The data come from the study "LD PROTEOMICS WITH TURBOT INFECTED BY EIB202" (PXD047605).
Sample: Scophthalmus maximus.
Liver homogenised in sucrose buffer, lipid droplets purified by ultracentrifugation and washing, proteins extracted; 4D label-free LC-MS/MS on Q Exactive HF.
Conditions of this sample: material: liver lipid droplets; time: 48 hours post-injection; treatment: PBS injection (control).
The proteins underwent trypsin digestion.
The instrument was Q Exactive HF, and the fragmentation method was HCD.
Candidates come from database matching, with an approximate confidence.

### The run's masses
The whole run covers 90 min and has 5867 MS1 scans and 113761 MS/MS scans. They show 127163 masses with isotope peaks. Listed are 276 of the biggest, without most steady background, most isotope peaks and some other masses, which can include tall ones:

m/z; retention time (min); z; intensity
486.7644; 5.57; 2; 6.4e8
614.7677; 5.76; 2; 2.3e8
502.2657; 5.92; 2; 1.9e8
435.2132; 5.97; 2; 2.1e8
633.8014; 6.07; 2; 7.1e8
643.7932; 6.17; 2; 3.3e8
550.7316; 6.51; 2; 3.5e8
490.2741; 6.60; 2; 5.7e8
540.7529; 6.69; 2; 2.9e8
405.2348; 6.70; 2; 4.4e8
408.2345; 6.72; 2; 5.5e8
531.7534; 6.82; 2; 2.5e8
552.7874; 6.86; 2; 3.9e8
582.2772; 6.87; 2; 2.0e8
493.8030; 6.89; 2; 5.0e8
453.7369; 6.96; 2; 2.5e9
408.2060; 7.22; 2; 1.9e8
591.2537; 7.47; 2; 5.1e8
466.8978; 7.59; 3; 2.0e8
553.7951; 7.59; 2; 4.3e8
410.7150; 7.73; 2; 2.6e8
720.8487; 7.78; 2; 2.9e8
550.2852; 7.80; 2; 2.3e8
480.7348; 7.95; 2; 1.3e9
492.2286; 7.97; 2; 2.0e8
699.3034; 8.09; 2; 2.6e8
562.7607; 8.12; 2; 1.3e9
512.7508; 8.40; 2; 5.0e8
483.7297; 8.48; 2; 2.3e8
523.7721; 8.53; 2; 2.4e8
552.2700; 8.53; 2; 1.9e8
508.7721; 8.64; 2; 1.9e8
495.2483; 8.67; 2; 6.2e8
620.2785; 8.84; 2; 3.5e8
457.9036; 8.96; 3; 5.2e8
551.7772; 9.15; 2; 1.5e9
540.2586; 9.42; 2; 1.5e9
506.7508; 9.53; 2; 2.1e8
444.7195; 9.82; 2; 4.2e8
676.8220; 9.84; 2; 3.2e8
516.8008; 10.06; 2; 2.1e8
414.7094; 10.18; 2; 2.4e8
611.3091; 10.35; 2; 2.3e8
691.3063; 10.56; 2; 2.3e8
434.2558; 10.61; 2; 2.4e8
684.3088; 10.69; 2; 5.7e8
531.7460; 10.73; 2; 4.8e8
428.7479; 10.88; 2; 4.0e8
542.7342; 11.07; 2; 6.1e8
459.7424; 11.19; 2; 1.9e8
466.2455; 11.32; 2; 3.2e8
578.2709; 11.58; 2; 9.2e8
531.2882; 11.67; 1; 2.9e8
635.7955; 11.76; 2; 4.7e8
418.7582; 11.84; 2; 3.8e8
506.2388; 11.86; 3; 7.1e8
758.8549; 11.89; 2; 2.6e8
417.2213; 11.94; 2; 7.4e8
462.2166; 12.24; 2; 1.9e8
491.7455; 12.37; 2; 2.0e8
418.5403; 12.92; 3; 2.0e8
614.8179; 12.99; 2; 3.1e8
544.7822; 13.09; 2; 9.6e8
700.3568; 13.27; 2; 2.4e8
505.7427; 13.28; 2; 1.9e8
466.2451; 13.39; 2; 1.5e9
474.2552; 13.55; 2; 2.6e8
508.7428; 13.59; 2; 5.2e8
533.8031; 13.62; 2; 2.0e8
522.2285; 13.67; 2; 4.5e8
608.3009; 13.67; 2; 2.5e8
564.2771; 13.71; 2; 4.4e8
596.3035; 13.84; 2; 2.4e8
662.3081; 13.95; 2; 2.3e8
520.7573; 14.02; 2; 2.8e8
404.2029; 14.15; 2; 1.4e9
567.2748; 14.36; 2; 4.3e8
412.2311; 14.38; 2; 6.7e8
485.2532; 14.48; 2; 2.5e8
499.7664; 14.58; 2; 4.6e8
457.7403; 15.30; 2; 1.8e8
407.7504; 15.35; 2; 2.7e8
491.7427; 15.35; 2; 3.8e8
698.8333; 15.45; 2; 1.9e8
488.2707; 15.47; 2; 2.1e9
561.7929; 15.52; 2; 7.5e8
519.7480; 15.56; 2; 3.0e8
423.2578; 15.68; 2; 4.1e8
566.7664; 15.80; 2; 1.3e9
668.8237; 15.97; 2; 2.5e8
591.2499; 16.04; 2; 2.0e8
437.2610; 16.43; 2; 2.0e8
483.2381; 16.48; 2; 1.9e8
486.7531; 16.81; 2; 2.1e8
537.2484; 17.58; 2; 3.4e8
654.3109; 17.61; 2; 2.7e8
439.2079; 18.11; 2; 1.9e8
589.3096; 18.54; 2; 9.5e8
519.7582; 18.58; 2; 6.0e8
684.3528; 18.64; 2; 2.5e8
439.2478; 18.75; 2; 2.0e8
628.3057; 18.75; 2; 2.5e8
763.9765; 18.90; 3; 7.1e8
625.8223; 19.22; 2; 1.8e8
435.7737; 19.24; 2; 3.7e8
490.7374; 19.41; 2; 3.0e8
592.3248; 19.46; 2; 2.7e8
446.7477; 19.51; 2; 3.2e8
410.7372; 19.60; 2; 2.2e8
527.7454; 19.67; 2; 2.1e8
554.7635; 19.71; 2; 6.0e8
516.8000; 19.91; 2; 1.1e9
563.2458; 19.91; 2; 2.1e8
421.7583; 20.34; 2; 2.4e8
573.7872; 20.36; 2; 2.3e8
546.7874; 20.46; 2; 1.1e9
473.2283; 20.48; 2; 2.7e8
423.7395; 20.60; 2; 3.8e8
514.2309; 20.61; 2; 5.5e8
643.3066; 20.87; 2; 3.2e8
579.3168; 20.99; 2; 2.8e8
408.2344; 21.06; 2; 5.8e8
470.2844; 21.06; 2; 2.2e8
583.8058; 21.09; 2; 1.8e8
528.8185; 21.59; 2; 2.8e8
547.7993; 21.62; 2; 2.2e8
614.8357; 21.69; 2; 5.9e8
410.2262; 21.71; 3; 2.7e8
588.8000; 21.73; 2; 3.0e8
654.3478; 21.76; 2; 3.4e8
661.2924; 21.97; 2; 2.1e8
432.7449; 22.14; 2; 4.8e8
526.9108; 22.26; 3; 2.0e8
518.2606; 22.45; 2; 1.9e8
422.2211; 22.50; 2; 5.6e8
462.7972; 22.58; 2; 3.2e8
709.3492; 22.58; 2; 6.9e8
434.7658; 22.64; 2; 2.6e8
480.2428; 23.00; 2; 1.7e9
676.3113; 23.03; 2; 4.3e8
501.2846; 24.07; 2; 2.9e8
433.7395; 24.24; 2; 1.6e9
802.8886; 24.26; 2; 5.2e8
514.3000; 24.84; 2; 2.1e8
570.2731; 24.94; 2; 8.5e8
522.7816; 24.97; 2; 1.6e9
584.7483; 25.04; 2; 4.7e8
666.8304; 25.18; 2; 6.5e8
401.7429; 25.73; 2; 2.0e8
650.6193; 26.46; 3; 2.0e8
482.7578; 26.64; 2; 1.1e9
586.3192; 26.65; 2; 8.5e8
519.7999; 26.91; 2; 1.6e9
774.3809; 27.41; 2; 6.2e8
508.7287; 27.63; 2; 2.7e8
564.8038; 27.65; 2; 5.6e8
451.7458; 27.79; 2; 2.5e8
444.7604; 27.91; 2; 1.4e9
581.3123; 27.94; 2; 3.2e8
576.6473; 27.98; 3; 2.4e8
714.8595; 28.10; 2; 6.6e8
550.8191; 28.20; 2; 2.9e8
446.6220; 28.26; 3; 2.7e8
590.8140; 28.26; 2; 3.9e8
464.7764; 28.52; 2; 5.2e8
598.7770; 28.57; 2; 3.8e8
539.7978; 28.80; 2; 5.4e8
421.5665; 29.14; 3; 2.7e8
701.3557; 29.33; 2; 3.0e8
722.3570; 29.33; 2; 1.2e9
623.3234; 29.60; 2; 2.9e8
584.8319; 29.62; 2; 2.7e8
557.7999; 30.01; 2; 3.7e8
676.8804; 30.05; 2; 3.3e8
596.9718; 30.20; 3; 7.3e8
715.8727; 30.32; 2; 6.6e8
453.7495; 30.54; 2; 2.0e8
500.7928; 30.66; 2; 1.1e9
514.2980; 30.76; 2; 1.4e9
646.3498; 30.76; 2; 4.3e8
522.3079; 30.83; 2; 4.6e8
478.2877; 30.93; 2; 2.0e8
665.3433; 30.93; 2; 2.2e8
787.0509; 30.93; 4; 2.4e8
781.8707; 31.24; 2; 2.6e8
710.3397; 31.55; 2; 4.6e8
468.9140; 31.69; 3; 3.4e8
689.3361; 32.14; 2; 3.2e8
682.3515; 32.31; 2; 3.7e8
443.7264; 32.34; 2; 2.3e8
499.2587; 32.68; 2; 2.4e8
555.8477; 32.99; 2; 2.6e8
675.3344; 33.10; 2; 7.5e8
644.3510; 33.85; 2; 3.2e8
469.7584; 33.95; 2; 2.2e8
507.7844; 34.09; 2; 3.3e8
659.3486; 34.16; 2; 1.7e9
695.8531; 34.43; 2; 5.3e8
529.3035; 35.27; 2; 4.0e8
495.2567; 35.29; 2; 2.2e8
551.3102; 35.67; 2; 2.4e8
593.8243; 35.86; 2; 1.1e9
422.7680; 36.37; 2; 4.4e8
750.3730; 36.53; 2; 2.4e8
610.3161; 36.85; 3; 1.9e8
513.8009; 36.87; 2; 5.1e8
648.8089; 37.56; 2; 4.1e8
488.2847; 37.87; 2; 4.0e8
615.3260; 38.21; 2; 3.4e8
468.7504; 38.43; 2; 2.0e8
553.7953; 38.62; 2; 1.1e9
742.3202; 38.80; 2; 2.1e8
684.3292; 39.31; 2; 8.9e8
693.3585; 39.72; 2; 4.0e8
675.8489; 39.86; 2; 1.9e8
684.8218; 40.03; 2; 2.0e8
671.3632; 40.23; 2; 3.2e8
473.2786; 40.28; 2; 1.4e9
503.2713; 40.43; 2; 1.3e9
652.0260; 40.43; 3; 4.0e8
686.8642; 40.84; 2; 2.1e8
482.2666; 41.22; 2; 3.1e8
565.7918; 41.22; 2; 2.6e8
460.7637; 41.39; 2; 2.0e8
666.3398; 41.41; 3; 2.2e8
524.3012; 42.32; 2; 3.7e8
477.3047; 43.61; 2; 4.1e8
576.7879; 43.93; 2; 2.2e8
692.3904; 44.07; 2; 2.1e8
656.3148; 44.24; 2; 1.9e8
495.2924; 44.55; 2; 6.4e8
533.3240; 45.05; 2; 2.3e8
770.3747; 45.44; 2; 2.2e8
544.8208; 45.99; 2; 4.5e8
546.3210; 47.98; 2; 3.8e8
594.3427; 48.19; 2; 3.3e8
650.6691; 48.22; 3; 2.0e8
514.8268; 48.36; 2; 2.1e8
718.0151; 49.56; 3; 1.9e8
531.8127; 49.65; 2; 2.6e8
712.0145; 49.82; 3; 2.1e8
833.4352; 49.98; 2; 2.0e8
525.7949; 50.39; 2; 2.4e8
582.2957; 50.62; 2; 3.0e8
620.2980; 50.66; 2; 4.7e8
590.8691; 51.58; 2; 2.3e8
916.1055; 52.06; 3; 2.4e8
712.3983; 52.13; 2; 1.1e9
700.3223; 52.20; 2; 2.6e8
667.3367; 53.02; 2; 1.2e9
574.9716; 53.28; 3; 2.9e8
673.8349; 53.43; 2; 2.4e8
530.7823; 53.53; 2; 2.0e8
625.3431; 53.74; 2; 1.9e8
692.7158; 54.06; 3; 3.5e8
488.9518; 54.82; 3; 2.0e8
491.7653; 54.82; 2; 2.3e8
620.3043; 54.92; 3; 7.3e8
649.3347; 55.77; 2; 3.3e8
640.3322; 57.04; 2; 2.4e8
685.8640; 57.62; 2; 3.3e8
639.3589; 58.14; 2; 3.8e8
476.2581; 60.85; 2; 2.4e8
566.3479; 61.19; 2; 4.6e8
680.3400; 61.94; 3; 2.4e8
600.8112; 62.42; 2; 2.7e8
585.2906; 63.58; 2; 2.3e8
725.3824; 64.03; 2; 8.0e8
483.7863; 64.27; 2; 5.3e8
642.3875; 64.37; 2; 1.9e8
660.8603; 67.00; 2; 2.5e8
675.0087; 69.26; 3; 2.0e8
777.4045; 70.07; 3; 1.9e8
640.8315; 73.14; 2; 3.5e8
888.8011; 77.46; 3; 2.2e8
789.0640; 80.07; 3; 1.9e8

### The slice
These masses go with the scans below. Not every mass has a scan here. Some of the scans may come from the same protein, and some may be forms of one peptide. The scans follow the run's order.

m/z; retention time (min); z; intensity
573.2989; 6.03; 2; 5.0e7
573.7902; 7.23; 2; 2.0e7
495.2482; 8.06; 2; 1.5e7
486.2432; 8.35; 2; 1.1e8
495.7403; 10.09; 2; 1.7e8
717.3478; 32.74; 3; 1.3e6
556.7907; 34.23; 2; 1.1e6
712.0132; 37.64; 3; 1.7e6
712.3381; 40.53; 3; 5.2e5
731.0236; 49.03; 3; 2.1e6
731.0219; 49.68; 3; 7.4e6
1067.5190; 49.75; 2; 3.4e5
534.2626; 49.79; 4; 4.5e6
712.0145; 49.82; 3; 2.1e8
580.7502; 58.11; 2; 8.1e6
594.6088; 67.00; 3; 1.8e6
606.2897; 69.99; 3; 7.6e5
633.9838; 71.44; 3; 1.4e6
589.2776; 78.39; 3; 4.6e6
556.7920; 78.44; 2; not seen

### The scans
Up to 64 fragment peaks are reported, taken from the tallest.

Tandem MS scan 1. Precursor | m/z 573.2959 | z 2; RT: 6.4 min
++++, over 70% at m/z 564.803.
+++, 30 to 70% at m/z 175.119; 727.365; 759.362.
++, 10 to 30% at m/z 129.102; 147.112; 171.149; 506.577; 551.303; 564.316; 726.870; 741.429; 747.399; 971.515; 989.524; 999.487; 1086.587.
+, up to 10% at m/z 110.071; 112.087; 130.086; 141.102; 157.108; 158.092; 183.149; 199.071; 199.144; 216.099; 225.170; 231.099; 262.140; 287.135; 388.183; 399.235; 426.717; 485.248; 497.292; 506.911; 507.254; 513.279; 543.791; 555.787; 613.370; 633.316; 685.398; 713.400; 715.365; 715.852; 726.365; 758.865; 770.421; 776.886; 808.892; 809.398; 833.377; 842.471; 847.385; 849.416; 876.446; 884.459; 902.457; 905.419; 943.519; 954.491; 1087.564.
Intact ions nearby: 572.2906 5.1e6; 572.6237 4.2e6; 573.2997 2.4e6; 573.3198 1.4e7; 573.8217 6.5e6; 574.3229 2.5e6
Top hit: RQLDSLGNDK
Confidence in the match: 90%
Protein: Keratin 8 (LOC118316376, A0A8D2ZVV4) (or a close relative)
Fragment assignments: 112.087 = Imm-R-NH3 | 129.102 = y1-H2O | 130.086 = y1-NH3 | 147.112 = y1 | 262.140 = y2 | 513.279 = b4 | 633.316 = y6 | 685.398 = a6 | 713.400 = b6 | 770.421 = b7 | 884.459 = b8 | 999.487 = b9
Apparently also in the isolation window: RIETLQTER (2+, m/z 573.32): 175.119 = y1 | 399.235 = b3 | 613.370 = b5 | 741.429 = b6 | 747.399 = y6 | 842.471 = b7 | 876.446 = y7 | 971.515 = b8 | 989.524 = y8

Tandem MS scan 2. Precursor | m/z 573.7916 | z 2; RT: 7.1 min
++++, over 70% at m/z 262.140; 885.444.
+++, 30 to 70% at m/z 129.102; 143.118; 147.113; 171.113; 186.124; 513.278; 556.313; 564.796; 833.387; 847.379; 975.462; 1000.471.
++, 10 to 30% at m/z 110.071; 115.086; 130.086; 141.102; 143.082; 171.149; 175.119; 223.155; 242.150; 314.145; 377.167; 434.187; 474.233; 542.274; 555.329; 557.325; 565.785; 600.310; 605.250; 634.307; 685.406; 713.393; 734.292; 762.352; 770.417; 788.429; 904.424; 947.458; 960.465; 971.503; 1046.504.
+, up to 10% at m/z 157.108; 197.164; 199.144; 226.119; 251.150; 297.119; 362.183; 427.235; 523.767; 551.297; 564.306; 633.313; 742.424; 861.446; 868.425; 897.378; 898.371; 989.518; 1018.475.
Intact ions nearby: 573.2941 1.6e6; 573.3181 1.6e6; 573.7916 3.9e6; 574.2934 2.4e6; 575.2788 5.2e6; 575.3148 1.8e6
Against scan 1, this peptide measures about 0.99 Da heavier. The peaks in common include scan 1's b4, b6, b7, y1 and y2. Shifted by that mass: scan 1's b8 to 885.444, b9 to 1000.471, y6 to 634.307.
Top hit: RQLDSLGN(deam)DK
Confidence in the match: 99%
Protein: Keratin 8 (LOC118316376, A0A8D2ZVV4) (or a close relative)
Fragment assignments: 129.102 = y1-H2O | 130.086 = y1-NH3 | 147.113 = y1 | 262.140 = y2 | 377.167 = y3 | 434.187 = y4 | 513.278 = b4 | 600.310 = b5 | 634.307 = y6 | 713.393 = b6 | 742.424 = a7 | 770.417 = b7 | 885.444 = b8 | 1000.471 = b9

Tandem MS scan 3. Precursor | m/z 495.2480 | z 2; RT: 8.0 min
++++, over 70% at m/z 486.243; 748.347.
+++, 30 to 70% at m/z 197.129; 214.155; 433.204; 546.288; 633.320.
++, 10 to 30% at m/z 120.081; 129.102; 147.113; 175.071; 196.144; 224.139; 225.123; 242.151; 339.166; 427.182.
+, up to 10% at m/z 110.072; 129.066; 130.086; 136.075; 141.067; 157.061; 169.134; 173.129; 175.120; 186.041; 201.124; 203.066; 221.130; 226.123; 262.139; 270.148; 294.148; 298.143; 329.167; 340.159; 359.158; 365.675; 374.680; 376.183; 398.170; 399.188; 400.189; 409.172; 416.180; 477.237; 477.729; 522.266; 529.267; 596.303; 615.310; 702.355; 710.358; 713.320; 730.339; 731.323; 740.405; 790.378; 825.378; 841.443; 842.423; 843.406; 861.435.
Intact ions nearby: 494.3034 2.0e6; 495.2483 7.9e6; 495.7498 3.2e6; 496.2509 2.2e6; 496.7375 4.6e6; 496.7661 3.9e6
Relative to scan 1, the neutral mass is about 156.10 Da lighter. Recurring here: scan 1's y1, y2 and y6.
Top hit: QLDSLGNDK
Confidence in the match: 99%
Protein: Keratin 8 (LOC118316376, A0A8D2ZVV4) (or a close relative)
Fragment assignments: 129.102 = y1-H2O | 130.086 = y1-NH3 | 147.113 = y1 | 173.129 = int(SL-CO) | 175.071 = int(DS-CO) | 201.124 = int(SL) | 203.066 = int(DS) | 214.155 = a2 | 224.139 = b2-H2O | 225.123 = b2-NH3 | 242.151 = b2 | 262.139 = y2 | 339.166 = b3-H2O | 359.158 = y3-NH3 | 365.675 = y7-H2O++ | 374.680 = y7++ | 376.183 = y3 | 416.180 = y4-NH3 | 427.182 = b4-NH3 | 433.204 = y4 | 486.243 = parent-H2O++ | 529.267 = y5-NH3 | 546.288 = y5 | 596.303 = b6-H2O | 615.310 = y6-H2O | 633.320 = y6 | 730.339 = y7-H2O | 731.323 = y7-NH3 | 748.347 = y7 | 825.378 = b8-H2O | 861.435 = y8

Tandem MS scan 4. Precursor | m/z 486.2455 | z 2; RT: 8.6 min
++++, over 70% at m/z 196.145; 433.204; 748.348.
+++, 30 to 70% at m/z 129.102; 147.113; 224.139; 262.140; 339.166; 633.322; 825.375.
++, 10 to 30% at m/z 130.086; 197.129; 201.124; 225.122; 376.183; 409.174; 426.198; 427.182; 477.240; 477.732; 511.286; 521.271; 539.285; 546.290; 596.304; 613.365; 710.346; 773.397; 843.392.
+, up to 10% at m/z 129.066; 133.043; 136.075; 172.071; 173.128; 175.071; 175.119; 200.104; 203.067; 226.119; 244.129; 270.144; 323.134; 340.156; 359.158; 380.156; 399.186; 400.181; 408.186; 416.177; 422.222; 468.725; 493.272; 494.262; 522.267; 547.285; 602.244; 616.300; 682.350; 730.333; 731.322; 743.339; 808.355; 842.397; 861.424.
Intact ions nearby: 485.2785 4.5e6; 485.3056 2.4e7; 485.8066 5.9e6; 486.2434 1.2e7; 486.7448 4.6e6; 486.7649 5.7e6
Top hit: unidentified

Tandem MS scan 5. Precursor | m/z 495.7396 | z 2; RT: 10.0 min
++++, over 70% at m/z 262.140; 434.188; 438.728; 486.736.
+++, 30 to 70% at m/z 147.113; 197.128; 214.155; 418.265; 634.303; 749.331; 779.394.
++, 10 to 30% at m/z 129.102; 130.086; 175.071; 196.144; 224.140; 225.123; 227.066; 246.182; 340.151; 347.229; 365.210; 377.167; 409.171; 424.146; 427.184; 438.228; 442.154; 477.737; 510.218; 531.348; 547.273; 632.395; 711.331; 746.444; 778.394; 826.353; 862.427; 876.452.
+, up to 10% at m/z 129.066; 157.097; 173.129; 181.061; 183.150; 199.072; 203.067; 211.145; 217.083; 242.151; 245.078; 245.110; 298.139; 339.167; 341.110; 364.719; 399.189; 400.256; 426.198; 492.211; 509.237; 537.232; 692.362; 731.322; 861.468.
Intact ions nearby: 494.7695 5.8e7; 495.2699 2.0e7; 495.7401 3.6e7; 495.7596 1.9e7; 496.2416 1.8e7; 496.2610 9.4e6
Compared with scan 3, the neutral mass is about 0.98 Da heavier. Shared peaks include that scan's b2, y1 and y2. Shifted by that mass: that scan's y3 to 377.167, y4 to 434.188, y5 to 547.273, y6 to 634.303, y7 to 749.331.
Top hit: QLDSLGN(deam)DK
Confidence in the match: 99%
Protein: Keratin 8 (LOC118316376, A0A8D2ZVV4) (or a close relative)
Fragment assignments: 129.102 = y1-H2O | 130.086 = y1-NH3 | 147.113 = y1 | 175.071 = int(DS-CO) | 203.067 = int(DS) | 214.155 = a2 | 224.140 = b2-H2O | 225.123 = b2-NH3 | 242.151 = b2 | 245.110 = y2-NH3 | 262.140 = y2 | 339.167 = b3-H2O | 340.151 = b3-NH3 | 377.167 = y3 | 426.198 = b4-H2O | 427.184 = b4-NH3 | 434.188 = y4 | 486.736 = parent-H2O++ | 547.273 = y5 | 634.303 = y6 | 711.331 = b7-H2O | 731.322 = y7-H2O | 749.331 = y7 | 826.353 = b8-H2O

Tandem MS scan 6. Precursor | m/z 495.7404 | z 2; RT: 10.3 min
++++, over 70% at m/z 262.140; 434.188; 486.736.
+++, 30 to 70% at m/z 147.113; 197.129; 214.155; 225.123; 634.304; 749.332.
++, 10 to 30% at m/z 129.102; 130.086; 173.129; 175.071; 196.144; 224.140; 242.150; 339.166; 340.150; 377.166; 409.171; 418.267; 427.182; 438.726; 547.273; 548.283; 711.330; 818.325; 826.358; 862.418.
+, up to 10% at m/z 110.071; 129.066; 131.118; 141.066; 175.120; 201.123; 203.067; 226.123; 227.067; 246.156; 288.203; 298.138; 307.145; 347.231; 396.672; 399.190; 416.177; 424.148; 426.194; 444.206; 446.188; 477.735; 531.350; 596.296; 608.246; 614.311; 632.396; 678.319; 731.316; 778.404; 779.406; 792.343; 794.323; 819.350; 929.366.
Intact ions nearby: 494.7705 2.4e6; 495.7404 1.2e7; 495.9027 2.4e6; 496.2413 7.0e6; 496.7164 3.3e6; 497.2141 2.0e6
Same precursor as scan 5 and at about the same time. Shared peaks include scan 5's b2, y1, y2, y3, y4, y5, y6 and y7.
Top hit: QLDSLGN(deam)DK
Confidence in the match: 99%
Protein: Keratin 8 (LOC118316376, A0A8D2ZVV4) (or a close relative)
Fragment assignments: 129.102 = y1-H2O | 130.086 = y1-NH3 | 147.113 = y1 | 173.129 = int(SL-CO) | 175.071 = int(DS-CO) | 201.123 = int(SL) | 203.067 = int(DS) | 214.155 = a2 | 224.140 = b2-H2O | 225.123 = b2-NH3 | 242.150 = b2 | 262.140 = y2 | 339.166 = b3-H2O | 340.150 = b3-NH3 | 377.166 = y3 | 416.177 = y4-H2O | 426.194 = b4-H2O | 427.182 = b4-NH3 | 434.188 = y4 | 444.206 = b4 | 486.736 = parent-H2O++ | 547.273 = y5 | 614.311 = b6 | 634.304 = y6 | 711.330 = b7-H2O | 731.316 = y7-H2O | 749.332 = y7 | 826.358 = b8-H2O | 862.418 = y8

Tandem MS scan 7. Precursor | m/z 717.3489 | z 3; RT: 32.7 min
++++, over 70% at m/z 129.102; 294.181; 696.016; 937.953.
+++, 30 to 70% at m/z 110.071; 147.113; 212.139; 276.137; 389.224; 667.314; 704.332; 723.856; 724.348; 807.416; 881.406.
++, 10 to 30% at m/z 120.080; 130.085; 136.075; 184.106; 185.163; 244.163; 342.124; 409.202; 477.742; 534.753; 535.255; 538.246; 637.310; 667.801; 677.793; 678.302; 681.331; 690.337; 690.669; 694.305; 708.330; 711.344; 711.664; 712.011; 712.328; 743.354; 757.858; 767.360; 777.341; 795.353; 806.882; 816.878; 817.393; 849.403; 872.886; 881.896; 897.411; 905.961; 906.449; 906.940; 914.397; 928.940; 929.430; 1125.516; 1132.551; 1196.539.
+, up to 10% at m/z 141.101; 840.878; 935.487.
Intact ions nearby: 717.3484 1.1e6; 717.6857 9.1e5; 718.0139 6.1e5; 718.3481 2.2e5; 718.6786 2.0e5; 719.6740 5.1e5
Top hit: M(ox)KLEADLHNM(ox)QGLVEDFK
Confidence in the match: 99%
Protein: Keratin 8 (LOC118316376, A0A8D2ZVV4) (or a close relative)
Fragment assignments: 110.071 = Imm-H | 120.080 = Imm-F | 129.102 = y1-H2O | 130.085 = y1-NH3 | 147.113 = y1 | 212.139 = b2-CH4SO | 276.137 = b2 | 294.181 = y2 | 389.224 = b3 | 409.202 = y3 | 477.742 = b8++ | 534.753 = b9++ | 535.255 = b9++ isotope | 538.246 = y4 | 637.310 = y5 | 667.314 = y11++ | 696.016 = parent-CH4SO+++ | 704.332 = b6 | 711.344 = parent-H2O+++ | 711.664 = parent-NH3+++ | 723.856 = y12++ | 806.882 = b14++ | 807.416 = y7 | 816.878 = y14++ | 872.886 = y15-NH3++ | 881.406 = y15++ | 928.940 = b16++ | 929.430 = y16-NH3++ | 935.487 = y8 | 937.953 = y16++ | 1196.539 = y10

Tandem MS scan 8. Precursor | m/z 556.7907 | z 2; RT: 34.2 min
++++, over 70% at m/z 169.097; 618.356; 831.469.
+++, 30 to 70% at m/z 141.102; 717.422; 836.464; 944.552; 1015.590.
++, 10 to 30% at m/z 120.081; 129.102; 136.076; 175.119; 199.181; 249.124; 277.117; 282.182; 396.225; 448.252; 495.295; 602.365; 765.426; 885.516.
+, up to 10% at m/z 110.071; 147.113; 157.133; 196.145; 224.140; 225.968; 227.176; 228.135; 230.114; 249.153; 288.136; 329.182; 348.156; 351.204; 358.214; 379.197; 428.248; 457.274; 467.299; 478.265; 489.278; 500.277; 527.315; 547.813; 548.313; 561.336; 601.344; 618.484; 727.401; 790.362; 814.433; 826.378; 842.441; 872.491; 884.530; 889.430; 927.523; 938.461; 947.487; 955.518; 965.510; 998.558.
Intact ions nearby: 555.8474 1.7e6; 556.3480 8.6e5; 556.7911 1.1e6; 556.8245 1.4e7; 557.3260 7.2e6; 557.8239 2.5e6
Top hit: FEAYISNLR
Confidence in the match: 99%
Protein: Keratin 8 (LOC118316376, A0A8D2ZVV4) (or a close relative)
Fragment assignments: 120.081 = Imm-F | 136.076 = Imm-Y | 175.119 = y1 | 249.124 = a2 | 277.117 = b2 | 348.156 = b3 | 489.278 = y4 | 602.365 = y5 | 765.426 = y6 | 836.464 = y7 | 938.461 = b8 | 947.487 = y8-H2O | 965.510 = y8

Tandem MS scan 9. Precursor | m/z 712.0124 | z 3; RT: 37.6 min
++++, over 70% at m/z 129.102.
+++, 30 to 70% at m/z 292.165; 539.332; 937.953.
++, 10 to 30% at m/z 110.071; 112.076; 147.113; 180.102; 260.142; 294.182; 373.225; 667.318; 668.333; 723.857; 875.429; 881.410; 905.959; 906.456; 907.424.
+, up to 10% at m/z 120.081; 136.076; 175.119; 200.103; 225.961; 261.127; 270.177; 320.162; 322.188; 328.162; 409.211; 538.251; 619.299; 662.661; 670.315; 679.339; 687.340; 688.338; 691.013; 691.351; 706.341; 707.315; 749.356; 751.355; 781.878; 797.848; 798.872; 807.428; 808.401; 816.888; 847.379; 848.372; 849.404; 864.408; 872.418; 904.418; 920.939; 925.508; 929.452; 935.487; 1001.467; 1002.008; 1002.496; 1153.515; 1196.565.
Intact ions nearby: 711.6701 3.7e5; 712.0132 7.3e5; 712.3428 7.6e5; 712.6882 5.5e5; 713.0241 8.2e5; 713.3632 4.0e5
Relative to scan 7, the neutral mass is about 16.01 Da lighter. The peaks in common include that scan's y7, y8, y10, y11++, y12++, y14++, y15++ and y16++. Shifted by that mass, divided by the ion's charge: that scan's b3 to 373.225, b6 to 688.338, b16++ to 920.939.
Top hit: MKLEADLHNM(ox)QGLVEDFK
Confidence in the match: 99%
Protein: Keratin 8 (LOC118316376, A0A8D2ZVV4) (or a close relative)
Fragment assignments: 110.071 = Imm-H | 120.081 = Imm-F | 129.102 = y1-H2O | 147.113 = y1 | 260.142 = b2 | 294.182 = y2 | 373.225 = b3 | 409.211 = y3 | 538.251 = y4 | 619.299 = y5-H2O | 667.318 = y11++ | 668.333 = y17+++ | 670.315 = b6-H2O | 688.338 = b6 | 706.341 = parent-NH3+++ | 723.857 = y12++ | 749.356 = b13++ | 807.428 = y7 | 816.888 = y14++ | 872.418 = y15-H2O++ | 881.410 = y15++ | 905.959 = y16-CH4SO++ | 906.456 = y16-CH4SO++ isotope | 920.939 = b16++ | 929.452 = y16-NH3++ | 935.487 = y8 | 937.953 = y16++ | 1002.008 = y17++ | 1196.565 = y10

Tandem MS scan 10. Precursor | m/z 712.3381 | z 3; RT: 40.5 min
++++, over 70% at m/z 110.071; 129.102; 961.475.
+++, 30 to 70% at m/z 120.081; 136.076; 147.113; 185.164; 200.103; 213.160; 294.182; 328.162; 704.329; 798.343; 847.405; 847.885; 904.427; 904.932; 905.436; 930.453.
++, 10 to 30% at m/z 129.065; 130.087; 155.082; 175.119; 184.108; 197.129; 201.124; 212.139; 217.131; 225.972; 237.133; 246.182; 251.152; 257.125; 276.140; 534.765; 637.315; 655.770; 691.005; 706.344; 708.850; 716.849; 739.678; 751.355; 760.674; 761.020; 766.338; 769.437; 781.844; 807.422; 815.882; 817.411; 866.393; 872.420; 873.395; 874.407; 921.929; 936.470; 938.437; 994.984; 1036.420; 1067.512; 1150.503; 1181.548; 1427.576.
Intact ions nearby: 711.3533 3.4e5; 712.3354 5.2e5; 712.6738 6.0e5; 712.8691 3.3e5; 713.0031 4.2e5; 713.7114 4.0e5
Relative to scan 9, the neutral mass is about 0.98 Da heavier. Shared peaks include scan 9's y1, y2 and y7. Moved by the same mass: scan 9's y8 to 936.470.
Top hit: M(ox)KLEADLHNMQ(deam)GLVEDFK
Confidence in the match: 90%
Protein: Keratin 8 (LOC118316376, A0A8D2ZVV4) (or a close relative)
Fragment assignments: 110.071 = Imm-H | 120.081 = Imm-F | 129.102 = y1-H2O | 130.087 = y1-NH3 | 147.113 = y1 | 212.139 = b2-CH4SO | 276.140 = b2 | 294.182 = y2 | 534.765 = b9++ | 637.315 = y5 | 704.329 = b6 | 706.344 = parent-H2O+++ | 807.422 = y7 | 817.411 = b7 | 921.929 = y16-NH3++ | 930.453 = y16++ | 936.470 = y8 | 1067.512 = y9 | 1181.548 = y10

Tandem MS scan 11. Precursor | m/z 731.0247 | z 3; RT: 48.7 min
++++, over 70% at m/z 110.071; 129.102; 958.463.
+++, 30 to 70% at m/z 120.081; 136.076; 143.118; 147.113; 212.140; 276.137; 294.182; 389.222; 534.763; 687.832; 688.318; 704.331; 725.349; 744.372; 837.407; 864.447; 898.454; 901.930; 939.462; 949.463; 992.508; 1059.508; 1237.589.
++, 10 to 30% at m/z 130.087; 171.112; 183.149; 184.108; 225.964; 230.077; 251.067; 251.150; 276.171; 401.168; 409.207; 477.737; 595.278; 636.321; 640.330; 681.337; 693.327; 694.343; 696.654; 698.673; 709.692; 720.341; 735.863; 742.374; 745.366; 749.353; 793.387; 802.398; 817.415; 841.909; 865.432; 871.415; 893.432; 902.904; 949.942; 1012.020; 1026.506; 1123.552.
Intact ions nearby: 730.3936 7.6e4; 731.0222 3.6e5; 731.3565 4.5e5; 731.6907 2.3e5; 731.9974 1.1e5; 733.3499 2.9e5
Compared with scan 7, this peptide measures about 41.03 Da heavier. The peaks in common include that scan's b2, b3, b6, b8++, b9++, y1, y2 and y3. Moved by the same mass, divided by the ion's charge: scan 7's y10 to 1237.589, y11++ to 687.832, y12++ to 744.372, y14++ to 837.407, y15++ to 901.930.
Top hit: M(ox)KLEADLHNMQGLVE(cam)DFK
Confidence in the match: 70%
Protein: Keratin 8 (LOC118316376, A0A8D2ZVV4) (or a close relative), if the peptide is right
Fragment assignments: 110.071 = Imm-H | 120.081 = Imm-F | 129.102 = y1-H2O | 130.087 = y1-NH3 | 143.118 = int(GL-CO) | 147.113 = y1 | 171.112 = int(GL) | 212.140 = b2-CH4SO | 251.150 = int(LH) | 276.137 = b2 | 276.171 = y2-H2O | 294.182 = y2 | 389.222 = b3 | 401.168 = int(VE(cam)D) | 409.207 = y3 | 477.737 = b8++ | 534.763 = b9++ | 595.278 = y4 | 640.330 = b6-CH4SO | 687.832 = y11++ | 694.343 = y5 | 704.331 = b6 | 709.692 = parent-CH4SO+++ | 725.349 = parent-NH3+++ | 735.863 = y12-NH3++ | 744.372 = y12++ | 749.353 = b13++ | 817.415 = b7 | 837.407 = y14++ | 864.447 = y7 | 901.930 = y15++ | 949.463 = y16-H2O++ | 949.942 = y16-NH3++ | 958.463 = y16++ | 992.508 = y8 | 1123.552 = y9 | 1237.589 = y10

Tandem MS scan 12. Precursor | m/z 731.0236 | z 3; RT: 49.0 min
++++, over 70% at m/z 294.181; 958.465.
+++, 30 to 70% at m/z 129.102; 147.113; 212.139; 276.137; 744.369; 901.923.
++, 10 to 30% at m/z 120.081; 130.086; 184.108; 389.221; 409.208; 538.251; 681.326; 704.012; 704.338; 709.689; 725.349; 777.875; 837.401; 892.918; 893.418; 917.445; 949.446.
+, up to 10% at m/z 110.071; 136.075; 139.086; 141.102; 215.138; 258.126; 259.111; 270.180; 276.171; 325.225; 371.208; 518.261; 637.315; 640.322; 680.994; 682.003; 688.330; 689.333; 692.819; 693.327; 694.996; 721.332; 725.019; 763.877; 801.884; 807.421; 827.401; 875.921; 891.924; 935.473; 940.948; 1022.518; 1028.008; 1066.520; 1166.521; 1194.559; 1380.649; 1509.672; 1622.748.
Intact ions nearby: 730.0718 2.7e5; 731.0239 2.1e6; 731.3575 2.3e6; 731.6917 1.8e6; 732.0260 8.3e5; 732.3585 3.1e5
Compared with scan 7, this peptide measures about 41.02 Da heavier. Shared peaks include scan 7's b6, y1, y2, y3, y4, y5, y7 and y8. Shifted by that mass, divided by the ion's charge: scan 7's b14++ to 827.401, b16++ to 949.446, y12++ to 744.369, y14++ to 837.401, y15++ to 901.923.
Top hit: M(ox)KLEADLH(cam)NMQGLVEDFK
Confidence in the match: 70%
Protein: Keratin 8 (LOC118316376, A0A8D2ZVV4) (or a close relative), if the peptide is right
Fragment assignments: 110.071 = Imm-H | 120.081 = Imm-F | 129.102 = y1-H2O | 130.086 = y1-NH3 | 147.113 = y1 | 212.139 = b2-CH4SO | 258.126 = b2-H2O | 259.111 = b2-NH3 | 270.180 = int(GLV) | 276.137 = b2 | 276.171 = y2-H2O | 294.181 = y2 | 325.225 = b3-CH4SO | 371.208 = b3-H2O | 389.221 = b3 | 409.208 = y3 | 518.261 = b4 | 538.251 = y4 | 637.315 = y5 | 692.819 = b11++ | 693.327 = b11++ isotope | 704.338 = b6 | 709.689 = parent-CH4SO+++ | 721.332 = b12++ | 725.019 = parent-H2O+++ | 725.349 = parent-NH3+++ | 744.369 = y12++ | 777.875 = b13++ | 801.884 = y13++ | 807.421 = y7 | 827.401 = b14++ | 837.401 = y14++ | 891.924 = b15++ | 892.918 = y15-H2O++ | 893.418 = y15-NH3++ | 901.923 = y15++ | 935.473 = y8 | 949.446 = b16++ | 958.465 = y16++ | 1022.518 = y17++ | 1066.520 = y9

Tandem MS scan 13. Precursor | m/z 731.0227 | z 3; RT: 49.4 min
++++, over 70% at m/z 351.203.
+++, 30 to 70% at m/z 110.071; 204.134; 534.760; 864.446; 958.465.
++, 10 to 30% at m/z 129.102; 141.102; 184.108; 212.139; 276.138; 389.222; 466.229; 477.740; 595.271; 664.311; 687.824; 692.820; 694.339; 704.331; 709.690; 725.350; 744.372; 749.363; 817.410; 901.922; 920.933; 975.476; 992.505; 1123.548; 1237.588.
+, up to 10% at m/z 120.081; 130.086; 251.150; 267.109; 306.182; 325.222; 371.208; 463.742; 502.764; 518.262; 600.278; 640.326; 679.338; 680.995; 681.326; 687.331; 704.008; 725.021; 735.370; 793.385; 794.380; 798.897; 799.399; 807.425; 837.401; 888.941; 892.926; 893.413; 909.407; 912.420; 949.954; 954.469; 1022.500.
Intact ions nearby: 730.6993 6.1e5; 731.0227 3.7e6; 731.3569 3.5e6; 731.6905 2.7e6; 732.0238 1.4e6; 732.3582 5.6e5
Top hit: unidentified

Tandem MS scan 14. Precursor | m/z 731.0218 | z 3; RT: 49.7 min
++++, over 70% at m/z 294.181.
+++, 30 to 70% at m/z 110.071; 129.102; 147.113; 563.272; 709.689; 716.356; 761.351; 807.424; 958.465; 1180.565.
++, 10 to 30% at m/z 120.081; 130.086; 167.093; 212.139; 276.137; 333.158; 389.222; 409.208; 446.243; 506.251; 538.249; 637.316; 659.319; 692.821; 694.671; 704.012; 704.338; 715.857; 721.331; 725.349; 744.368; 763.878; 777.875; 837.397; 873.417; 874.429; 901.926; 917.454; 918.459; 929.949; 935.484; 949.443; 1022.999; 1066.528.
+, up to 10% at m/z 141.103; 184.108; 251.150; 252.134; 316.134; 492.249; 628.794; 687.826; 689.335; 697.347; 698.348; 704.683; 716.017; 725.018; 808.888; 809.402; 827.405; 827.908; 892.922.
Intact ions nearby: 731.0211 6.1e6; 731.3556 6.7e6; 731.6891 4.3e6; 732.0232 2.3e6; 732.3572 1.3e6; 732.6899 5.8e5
Top hit: M(ox)KLE(cam)ADLHNMQGLVEDFK
Confidence in the match: 20%
Competing matches: M(ox)K(cam)LEADLHNMQGLVEDFK - 20%; (cam)-M(ox)KLEADLHNMQGLVEDFK - 20%; M(ox)KLEAD(cam)LHNMQGLVEDFK - 10%
Positional isomers that this scan does not fully resolve.
Protein: Keratin 8 (LOC118316376, A0A8D2ZVV4) (or a close relative), if the peptide is right
Fragment assignments (best match): 110.071 = Imm-H | 120.081 = Imm-F | 129.102 = y1-H2O | 130.086 = y1-NH3 | 147.113 = y1 | 212.139 = b2-CH4SO | 251.150 = int(LH) | 276.137 = b2 | 294.181 = y2 | 389.222 = b3 | 409.208 = y3 | 506.251 = b8++ | 538.249 = y4 | 563.272 = b9++ | 628.794 = b10++ | 637.316 = y5 | 659.319 = y11++ | 692.821 = b11++ | 697.347 = b6-CH4SO | 709.689 = parent-CH4SO+++ | 715.857 = y12++ | 716.356 = y12++ isotope | 721.331 = b12++ | 725.018 = parent-H2O+++ | 725.349 = parent-NH3+++ | 761.351 = b6 | 777.875 = b13++ | 807.424 = y7 | 808.888 = y14++ | 827.405 = b14++ | 827.908 = b14++ isotope | 874.429 = b7 | 892.922 = y15-H2O++ | 901.926 = y15++ | 918.459 = y8-NH3 | 935.484 = y8 | 949.443 = b16++ | 958.465 = y16++ | 1066.528 = y9 | 1180.565 = y10

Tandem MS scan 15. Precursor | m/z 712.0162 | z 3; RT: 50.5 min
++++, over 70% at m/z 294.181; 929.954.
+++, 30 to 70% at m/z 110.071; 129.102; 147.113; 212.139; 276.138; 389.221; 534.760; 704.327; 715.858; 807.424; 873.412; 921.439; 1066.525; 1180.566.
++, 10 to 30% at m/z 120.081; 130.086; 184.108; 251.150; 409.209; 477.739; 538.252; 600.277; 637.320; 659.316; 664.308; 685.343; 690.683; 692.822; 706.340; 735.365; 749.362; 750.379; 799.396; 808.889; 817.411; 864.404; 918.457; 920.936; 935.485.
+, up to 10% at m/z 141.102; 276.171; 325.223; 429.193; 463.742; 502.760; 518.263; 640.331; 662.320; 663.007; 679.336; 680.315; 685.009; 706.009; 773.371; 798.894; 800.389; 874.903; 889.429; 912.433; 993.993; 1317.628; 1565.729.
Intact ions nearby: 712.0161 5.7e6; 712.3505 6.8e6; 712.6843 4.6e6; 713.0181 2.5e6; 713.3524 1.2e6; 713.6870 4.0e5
The same precursor as scan 9, but 13 min later. A modification may sit on another residue here, which would move the fragments between the two sites. The peaks in common include scan 9's b13++, b16++, y1, y2, y3, y4, y7 and y8.
Top hit: M(ox)KLEADLHNMQGLVEDFK
Confidence in the match: 99%
Protein: Keratin 8 (LOC118316376, A0A8D2ZVV4) (or a close relative)
Fragment assignments: 110.071 = Imm-H | 120.081 = Imm-F | 129.102 = y1-H2O | 130.086 = y1-NH3 | 147.113 = y1 | 212.139 = b2-CH4SO | 251.150 = int(LH) | 276.138 = b2 | 276.171 = y2-H2O | 294.181 = y2 | 325.223 = b3-CH4SO | 389.221 = b3 | 409.209 = y3 | 477.739 = b8++ | 518.263 = b4 | 534.760 = b9++ | 538.252 = y4 | 600.277 = b10++ | 637.320 = y5 | 640.331 = b6-CH4SO | 659.316 = y11++ | 663.007 = y17+++ | 664.308 = b11++ | 690.683 = parent-CH4SO+++ | 692.822 = b12++ | 704.327 = b6 | 706.009 = parent-H2O+++ | 706.340 = parent-NH3+++ | 715.858 = y12++ | 749.362 = b13++ | 773.371 = y13++ | 798.894 = b14++ | 799.396 = b7-H2O | 800.389 = b7-NH3 | 807.424 = y7 | 808.889 = y14++ | 817.411 = b7 | 864.404 = y15-H2O++ | 873.412 = y15++ | 918.457 = y8-NH3 | 920.936 = b16++ | 921.439 = y16-NH3++ | 929.954 = y16++ | 935.485 = y8 | 993.993 = y17++ | 1066.525 = y9 | 1180.566 = y10 | 1317.628 = y11

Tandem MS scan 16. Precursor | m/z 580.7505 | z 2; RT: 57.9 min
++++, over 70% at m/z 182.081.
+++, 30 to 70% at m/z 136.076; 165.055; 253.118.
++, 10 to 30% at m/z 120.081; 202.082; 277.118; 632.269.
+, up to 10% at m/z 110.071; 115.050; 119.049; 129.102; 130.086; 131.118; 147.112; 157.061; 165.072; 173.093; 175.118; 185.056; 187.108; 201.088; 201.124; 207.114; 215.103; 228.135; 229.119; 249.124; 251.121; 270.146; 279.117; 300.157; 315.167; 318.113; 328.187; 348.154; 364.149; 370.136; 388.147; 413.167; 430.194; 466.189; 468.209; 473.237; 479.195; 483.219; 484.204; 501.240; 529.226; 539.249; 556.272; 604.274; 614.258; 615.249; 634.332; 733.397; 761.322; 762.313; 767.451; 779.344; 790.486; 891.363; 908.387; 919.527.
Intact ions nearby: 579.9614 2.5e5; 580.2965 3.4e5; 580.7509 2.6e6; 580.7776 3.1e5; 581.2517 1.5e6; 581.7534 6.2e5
Top hit: SNIDAMFEAY
Confidence in the match: 99%
Protein: Keratin 8 (LOC118316376, A0A8D2ZVV4) (or a close relative)
Fragment assignments: 120.081 = Imm-F | 136.076 = Imm-Y | 173.093 = int(EA-CO) | 182.081 = y1 | 185.056 = b2-NH3 | 201.088 = int(EA) | 201.124 = int(ID-CO) | 202.082 = b2 | 228.135 = int(NI) | 229.119 = int(ID) | 249.124 = int(FE-CO) | 251.121 = int(MF-CO) | 253.118 = y2 | 277.118 = int(FE) | 279.117 = int(MF) | 300.157 = int(IDA) | 315.167 = b3 | 318.113 = int(DAM) | 348.154 = int(FEA) | 364.149 = y3-H2O | 413.167 = b4-NH3 | 430.194 = b4 | 479.195 = int(AMFE) | 483.219 = b5-H2O | 484.204 = b5-NH3 | 529.226 = y4 | 604.274 = a6 | 614.258 = b6-H2O | 615.249 = b6-NH3 | 632.269 = b6 | 761.322 = b7-H2O | 762.313 = b7-NH3 | 779.344 = b7 | 891.363 = b8-NH3 | 908.387 = b8

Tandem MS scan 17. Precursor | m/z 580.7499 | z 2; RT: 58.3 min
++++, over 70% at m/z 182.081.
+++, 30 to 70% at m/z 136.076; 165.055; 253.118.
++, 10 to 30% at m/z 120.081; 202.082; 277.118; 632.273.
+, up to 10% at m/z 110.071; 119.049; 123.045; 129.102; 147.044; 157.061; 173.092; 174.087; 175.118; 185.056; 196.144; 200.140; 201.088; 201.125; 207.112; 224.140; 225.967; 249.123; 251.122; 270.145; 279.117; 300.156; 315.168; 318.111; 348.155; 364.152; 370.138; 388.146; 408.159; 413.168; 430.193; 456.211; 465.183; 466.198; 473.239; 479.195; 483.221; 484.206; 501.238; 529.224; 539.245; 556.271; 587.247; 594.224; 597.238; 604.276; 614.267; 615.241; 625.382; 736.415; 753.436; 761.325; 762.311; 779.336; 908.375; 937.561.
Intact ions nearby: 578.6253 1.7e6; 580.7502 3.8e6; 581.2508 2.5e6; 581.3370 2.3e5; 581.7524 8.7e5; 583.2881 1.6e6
Same precursor as scan 16 and at about the same time. Recurring here: that scan's b3, b4, b6, b7, b8, y1, y2 and y4.
Top hit: SNIDAMFEAY
Confidence in the match: 99%
Protein: Keratin 8 (LOC118316376, A0A8D2ZVV4) (or a close relative)
Fragment assignments: 120.081 = Imm-F | 136.076 = Imm-Y | 173.092 = int(EA-CO) | 174.087 = a2 | 182.081 = y1 | 185.056 = b2-NH3 | 201.088 = int(EA) | 202.082 = b2 | 249.123 = int(FE-CO) | 251.122 = int(MF-CO) | 253.118 = y2 | 277.118 = int(FE) | 279.117 = int(MF) | 300.156 = int(IDA) | 315.168 = b3 | 318.111 = int(DAM) | 348.155 = int(FEA) | 364.152 = y3-H2O | 408.159 = int(MFE) | 413.168 = b4-NH3 | 430.193 = b4 | 465.183 = int(DAMF) | 473.239 = a5 | 479.195 = int(AMFE) | 483.221 = b5-H2O | 484.206 = b5-NH3 | 501.238 = b5 | 529.224 = y4 | 604.276 = a6 | 614.267 = b6-H2O | 615.241 = b6-NH3 | 632.273 = b6 | 761.325 = b7-H2O | 762.311 = b7-NH3 | 779.336 = b7 | 908.375 = b8

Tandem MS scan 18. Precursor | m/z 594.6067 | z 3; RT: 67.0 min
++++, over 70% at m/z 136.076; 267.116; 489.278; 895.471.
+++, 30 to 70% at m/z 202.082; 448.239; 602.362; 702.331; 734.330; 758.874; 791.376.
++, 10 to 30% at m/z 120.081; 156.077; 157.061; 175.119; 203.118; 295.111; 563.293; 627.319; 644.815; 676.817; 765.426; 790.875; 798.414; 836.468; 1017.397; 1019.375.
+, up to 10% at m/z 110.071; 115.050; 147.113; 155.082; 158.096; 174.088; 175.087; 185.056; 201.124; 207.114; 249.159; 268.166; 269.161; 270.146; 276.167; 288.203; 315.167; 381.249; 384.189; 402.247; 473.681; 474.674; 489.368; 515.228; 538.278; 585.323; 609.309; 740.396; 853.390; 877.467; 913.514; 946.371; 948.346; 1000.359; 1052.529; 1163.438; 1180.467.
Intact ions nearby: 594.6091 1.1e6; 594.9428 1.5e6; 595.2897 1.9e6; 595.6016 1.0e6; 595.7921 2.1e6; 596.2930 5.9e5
Relative to scan 8, the neutral mass is about 669.23 Da heavier. The peaks in common include that scan's y1, y4, y5, y6 and y7. Shifted by that mass: that scan's b3 to 1017.397 (b9 here).
Top hit: SNIDAM(ox)FEAYISNLR, carrying a sodium ion in place of a proton (+21.982 Da) at an undetermined site
Confidence in the match: 90%
Protein: Keratin 8 (LOC118316376, A0A8D2ZVV4) (or a close relative)
Fragment assignments: 120.081 = Imm-F | 136.076 = Imm-Y | 174.088 = a2 | 175.119 = y1 | 185.056 = b2-NH3 | 201.124 = int(IS) | 202.082 = b2 | 267.116 = int(M(ox)F-CO) | 288.203 = y2 | 295.111 = int(M(ox)F) | 315.167 = b3 | 402.247 = y3 | 489.278 = y4 | 602.362 = y5 | 644.815 = y11-CH4SO++ | 676.817 = y11++ | 702.331 = y12-CH4SO++ | 734.330 = y12++ | 758.874 = y13-CH4SO++ | 765.426 = y6 | 790.875 = y13++ | 791.376 = y13++ isotope | 836.468 = y7 | 1017.397 = b9 | 1163.438 = b10-NH3 | 1180.467 = b10

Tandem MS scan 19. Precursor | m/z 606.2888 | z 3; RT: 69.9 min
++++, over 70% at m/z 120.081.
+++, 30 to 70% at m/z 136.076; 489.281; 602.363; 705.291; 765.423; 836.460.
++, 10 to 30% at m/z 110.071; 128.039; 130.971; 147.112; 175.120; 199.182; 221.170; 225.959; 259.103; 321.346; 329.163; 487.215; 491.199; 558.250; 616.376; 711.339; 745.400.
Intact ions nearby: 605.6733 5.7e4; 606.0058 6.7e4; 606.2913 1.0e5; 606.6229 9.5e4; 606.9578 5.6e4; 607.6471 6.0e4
Compared with scan 18, the neutral mass is about 35.05 Da heavier. Shared peaks include scan 18's y1, y4, y5, y6 and y7.
Top hit: (cam)-SNIDAM(ox)FEAYISNLR
Confidence in the match: 75%
Protein: Keratin 8 (LOC118316376, A0A8D2ZVV4) (or a close relative), if the peptide is right
Fragment assignments: 120.081 = Imm-F | 136.076 = Imm-Y | 175.120 = y1 | 259.103 = b2 | 487.215 = b4 | 489.281 = y4 | 558.250 = b5 | 602.363 = y5 | 705.291 = b6 | 765.423 = y6 | 836.460 = y7

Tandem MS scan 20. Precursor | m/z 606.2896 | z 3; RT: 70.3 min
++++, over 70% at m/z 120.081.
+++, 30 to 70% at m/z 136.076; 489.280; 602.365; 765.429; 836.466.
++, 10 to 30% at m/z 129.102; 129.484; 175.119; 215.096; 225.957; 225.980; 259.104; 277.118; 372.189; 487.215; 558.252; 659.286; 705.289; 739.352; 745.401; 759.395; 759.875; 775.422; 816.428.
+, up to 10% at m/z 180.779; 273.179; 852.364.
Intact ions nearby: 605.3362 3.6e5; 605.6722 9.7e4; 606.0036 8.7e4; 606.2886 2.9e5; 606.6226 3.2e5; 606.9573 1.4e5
Relative to scan 18, this peptide measures about 35.05 Da heavier. The peaks in common include scan 18's y1, y4, y5, y6 and y7.
Top hit: (cam)-SNIDAM(ox)FEAYISNLR
Confidence in the match: 75%
Protein: Keratin 8 (LOC118316376, A0A8D2ZVV4) (or a close relative), if the peptide is right
Fragment assignments: 120.081 = Imm-F | 136.076 = Imm-Y | 175.119 = y1 | 259.104 = b2 | 277.118 = int(FE) | 372.189 = b3 | 487.215 = b4 | 489.280 = y4 | 558.252 = b5 | 602.365 = y5 | 705.289 = b6 | 765.429 = y6 | 836.466 = y7 | 852.364 = b7

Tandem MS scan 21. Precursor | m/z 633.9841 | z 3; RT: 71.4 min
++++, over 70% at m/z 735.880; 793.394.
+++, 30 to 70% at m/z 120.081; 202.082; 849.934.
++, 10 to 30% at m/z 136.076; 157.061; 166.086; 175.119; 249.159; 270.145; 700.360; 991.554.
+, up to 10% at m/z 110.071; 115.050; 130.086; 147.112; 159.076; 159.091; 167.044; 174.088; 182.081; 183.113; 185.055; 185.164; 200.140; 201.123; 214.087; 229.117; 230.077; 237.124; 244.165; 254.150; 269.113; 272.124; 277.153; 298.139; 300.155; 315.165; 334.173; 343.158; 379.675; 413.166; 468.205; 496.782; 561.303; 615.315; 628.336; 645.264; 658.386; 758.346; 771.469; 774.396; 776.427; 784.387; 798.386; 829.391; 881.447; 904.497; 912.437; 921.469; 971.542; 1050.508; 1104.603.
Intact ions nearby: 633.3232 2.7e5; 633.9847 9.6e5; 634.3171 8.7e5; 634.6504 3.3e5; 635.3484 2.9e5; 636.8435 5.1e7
Against scan 18, the neutral mass is about 118.13 Da heavier. The peaks in common include that scan's b2, b3 and y1. Moved by the same mass, divided by the ion's charge: that scan's y11++ to 735.880 (y12++ here), y12++ to 793.394 (y13++ here), y13++ to 849.934 (y14++ here).
Top hit: SNIDAMFEAYISNLRR
Confidence in the match: 90%
Protein: Keratin 8 (LOC118316376, A0A8D2ZVV4) (or a close relative)
Fragment assignments: 120.081 = Imm-F | 136.076 = Imm-Y | 174.088 = a2 | 175.119 = y1 | 183.113 = int(IS-H2O) | 185.055 = b2-NH3 | 201.123 = int(IS) | 202.082 = b2 | 229.117 = int(ID) | 249.159 = int(YI-CO) | 277.153 = int(YI) | 298.139 = b3-NH3 | 300.155 = int(IDA) | 315.165 = b3 | 413.166 = b4-NH3 | 496.782 = y8++ | 561.303 = y9++ | 700.360 = y11++ | 735.880 = y12++ | 784.387 = y13-H2O++ | 793.394 = y13++ | 849.934 = y14++ | 904.497 = y7-NH3

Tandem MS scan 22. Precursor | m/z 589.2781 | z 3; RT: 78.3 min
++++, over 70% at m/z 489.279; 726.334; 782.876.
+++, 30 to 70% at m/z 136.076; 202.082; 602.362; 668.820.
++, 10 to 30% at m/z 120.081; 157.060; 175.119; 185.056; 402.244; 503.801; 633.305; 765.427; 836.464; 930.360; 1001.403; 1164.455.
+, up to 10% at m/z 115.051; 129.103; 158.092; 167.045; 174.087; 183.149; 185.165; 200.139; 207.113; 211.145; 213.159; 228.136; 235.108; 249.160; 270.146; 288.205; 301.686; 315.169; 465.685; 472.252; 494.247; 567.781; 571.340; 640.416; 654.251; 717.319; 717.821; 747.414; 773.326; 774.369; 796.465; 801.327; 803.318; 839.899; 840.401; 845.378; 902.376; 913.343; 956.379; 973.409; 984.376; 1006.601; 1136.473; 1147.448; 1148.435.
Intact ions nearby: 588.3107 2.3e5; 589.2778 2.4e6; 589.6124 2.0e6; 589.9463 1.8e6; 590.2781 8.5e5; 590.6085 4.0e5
Compared with scan 18, the neutral mass is about 15.99 Da lighter. Recurring here: scan 18's b3, y1, y2, y3, y4, y5, y6 and y7. Moved by the same mass, divided by the ion's charge: that scan's b9 to 1001.403, b10 to 1164.455, y11++ to 668.820, y12++ to 726.334, y13++ to 782.876.
Top hit: SNIDAMFEAYISNLR plus a sodium ion in place of a proton (+21.982 Da), site not determined
Confidence in the match: 90%
Protein: Keratin 8 (LOC118316376, A0A8D2ZVV4) (or a close relative)
Fragment assignments: 120.081 = Imm-F | 136.076 = Imm-Y | 158.092 = y1-NH3 | 174.087 = a2 | 175.119 = y1 | 185.056 = b2-NH3 | 200.139 = int(NI-CO) | 202.082 = b2 | 207.113 = int(AY-CO) | 228.136 = int(NI) | 235.108 = int(AY) | 288.205 = y2 | 301.686 = y5++ | 315.169 = b3 | 402.244 = y3 | 472.252 = y4-NH3 | 489.279 = y4 | 494.247 = y8++ | 567.781 = y9++ | 602.362 = y5 | 633.305 = y10++ | 668.820 = y11++ | 717.821 = y12-NH3++ | 726.334 = y12++ | 747.414 = y6-H2O | 765.427 = y6 | 774.369 = y13-NH3++ | 782.876 = y13++ | 836.464 = y7 | 839.899 = y14++ | 840.401 = y14++ isotope | 913.343 = b8-NH3 | 930.360 = b8 | 973.409 = a9 | 984.376 = b9-NH3 | 1001.403 = b9 | 1136.473 = a10 | 1147.448 = b10-NH3 | 1164.455 = b10

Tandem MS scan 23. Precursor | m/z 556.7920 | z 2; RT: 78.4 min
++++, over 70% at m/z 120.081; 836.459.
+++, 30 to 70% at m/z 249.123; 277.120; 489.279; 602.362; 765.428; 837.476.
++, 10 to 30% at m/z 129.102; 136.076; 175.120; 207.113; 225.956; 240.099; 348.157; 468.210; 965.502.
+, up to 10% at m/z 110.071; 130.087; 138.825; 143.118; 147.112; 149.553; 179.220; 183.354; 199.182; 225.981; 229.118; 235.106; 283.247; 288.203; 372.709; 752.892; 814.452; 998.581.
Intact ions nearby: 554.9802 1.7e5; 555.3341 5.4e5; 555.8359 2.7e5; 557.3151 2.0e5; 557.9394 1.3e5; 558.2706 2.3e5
Same precursor as scan 8, but 44 min later. Recurring here: that scan's b2, b3, y1, y4, y5, y6, y7 and y8.
Top hit: FEAYISNLR
Confidence in the match: 99%
Protein: Keratin 8 (LOC118316376, A0A8D2ZVV4) (or a close relative)
Fragment assignments: 120.081 = Imm-F | 136.076 = Imm-Y | 175.120 = y1 | 207.113 = int(AY-CO) | 235.106 = int(AY) | 249.123 = a2 | 277.120 = b2 | 288.203 = y2 | 348.157 = b3 | 489.279 = y4 | 602.362 = y5 | 765.428 = y6 | 836.459 = y7 | 965.502 = y8

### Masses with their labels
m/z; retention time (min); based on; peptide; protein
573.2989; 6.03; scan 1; RQLDSLGNDK; Keratin 8 (A0A8D2ZVV4) (or a close relative)
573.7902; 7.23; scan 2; RQLDSLGN(deam)DK; Keratin 8 (A0A8D2ZVV4) (or a close relative)
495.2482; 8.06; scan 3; QLDSLGNDK; Keratin 8 (A0A8D2ZVV4) (or a close relative)
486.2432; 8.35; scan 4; no label; -
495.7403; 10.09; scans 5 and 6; QLDSLGN(deam)DK; Keratin 8 (A0A8D2ZVV4) (or a close relative)
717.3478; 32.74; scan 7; M(ox)KLEADLHNM(ox)QGLVEDFK; Keratin 8 (A0A8D2ZVV4) (or a close relative)
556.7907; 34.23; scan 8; FEAYISNLR; Keratin 8 (A0A8D2ZVV4) (or a close relative)
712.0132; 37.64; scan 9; MKLEADLHNM(ox)QGLVEDFK; Keratin 8 (A0A8D2ZVV4) (or a close relative)
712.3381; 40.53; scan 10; M(ox)KLEADLHNMQ(deam)GLVEDFK; Keratin 8 (A0A8D2ZVV4) (or a close relative)
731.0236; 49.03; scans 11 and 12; M(ox)KLEADLHNMQGLVE(cam)DFK (uncertain); Keratin 8 (A0A8D2ZVV4) (or a close relative), if the peptide is right
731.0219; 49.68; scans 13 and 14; M(ox)KLE(cam)ADLHNMQGLVEDFK (only a guess); Keratin 8 (A0A8D2ZVV4) (or a close relative), if the peptide is right
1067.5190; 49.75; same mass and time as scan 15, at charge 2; M(ox)KLEADLHNMQGLVEDFK; Keratin 8 (A0A8D2ZVV4) (or a close relative)
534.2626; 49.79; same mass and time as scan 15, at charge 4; M(ox)KLEADLHNMQGLVEDFK; Keratin 8 (A0A8D2ZVV4) (or a close relative)
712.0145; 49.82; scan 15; M(ox)KLEADLHNMQGLVEDFK; Keratin 8 (A0A8D2ZVV4) (or a close relative)
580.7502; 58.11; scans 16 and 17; SNIDAMFEAY; Keratin 8 (A0A8D2ZVV4) (or a close relative)
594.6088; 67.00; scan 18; SNIDAM(ox)FEAYISNLR + a sodium ion in place of a proton (+21.982 Da) (site open); Keratin 8 (A0A8D2ZVV4) (or a close relative)
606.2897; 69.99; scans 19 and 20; (cam)-SNIDAM(ox)FEAYISNLR (uncertain); Keratin 8 (A0A8D2ZVV4) (or a close relative), if the peptide is right
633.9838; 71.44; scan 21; SNIDAMFEAYISNLRR; Keratin 8 (A0A8D2ZVV4) (or a close relative)
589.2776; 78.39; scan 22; SNIDAMFEAYISNLR + a sodium ion in place of a proton (+21.982 Da) (site open); Keratin 8 (A0A8D2ZVV4) (or a close relative)
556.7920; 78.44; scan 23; FEAYISNLR; Keratin 8 (A0A8D2ZVV4) (or a close relative)

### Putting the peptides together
- Scans 1, 2, 3, 5, 6, 7, 8, 9, 10, 15, 16, 17, 18, 21, 22 and 23: 7 peptides of Keratin 8 (LOC118316376, A0A8D2ZVV4). These scans cover residues 261-303 of its 639 residues. Scans 11, 12, 14, 19 and 20 may belong here too.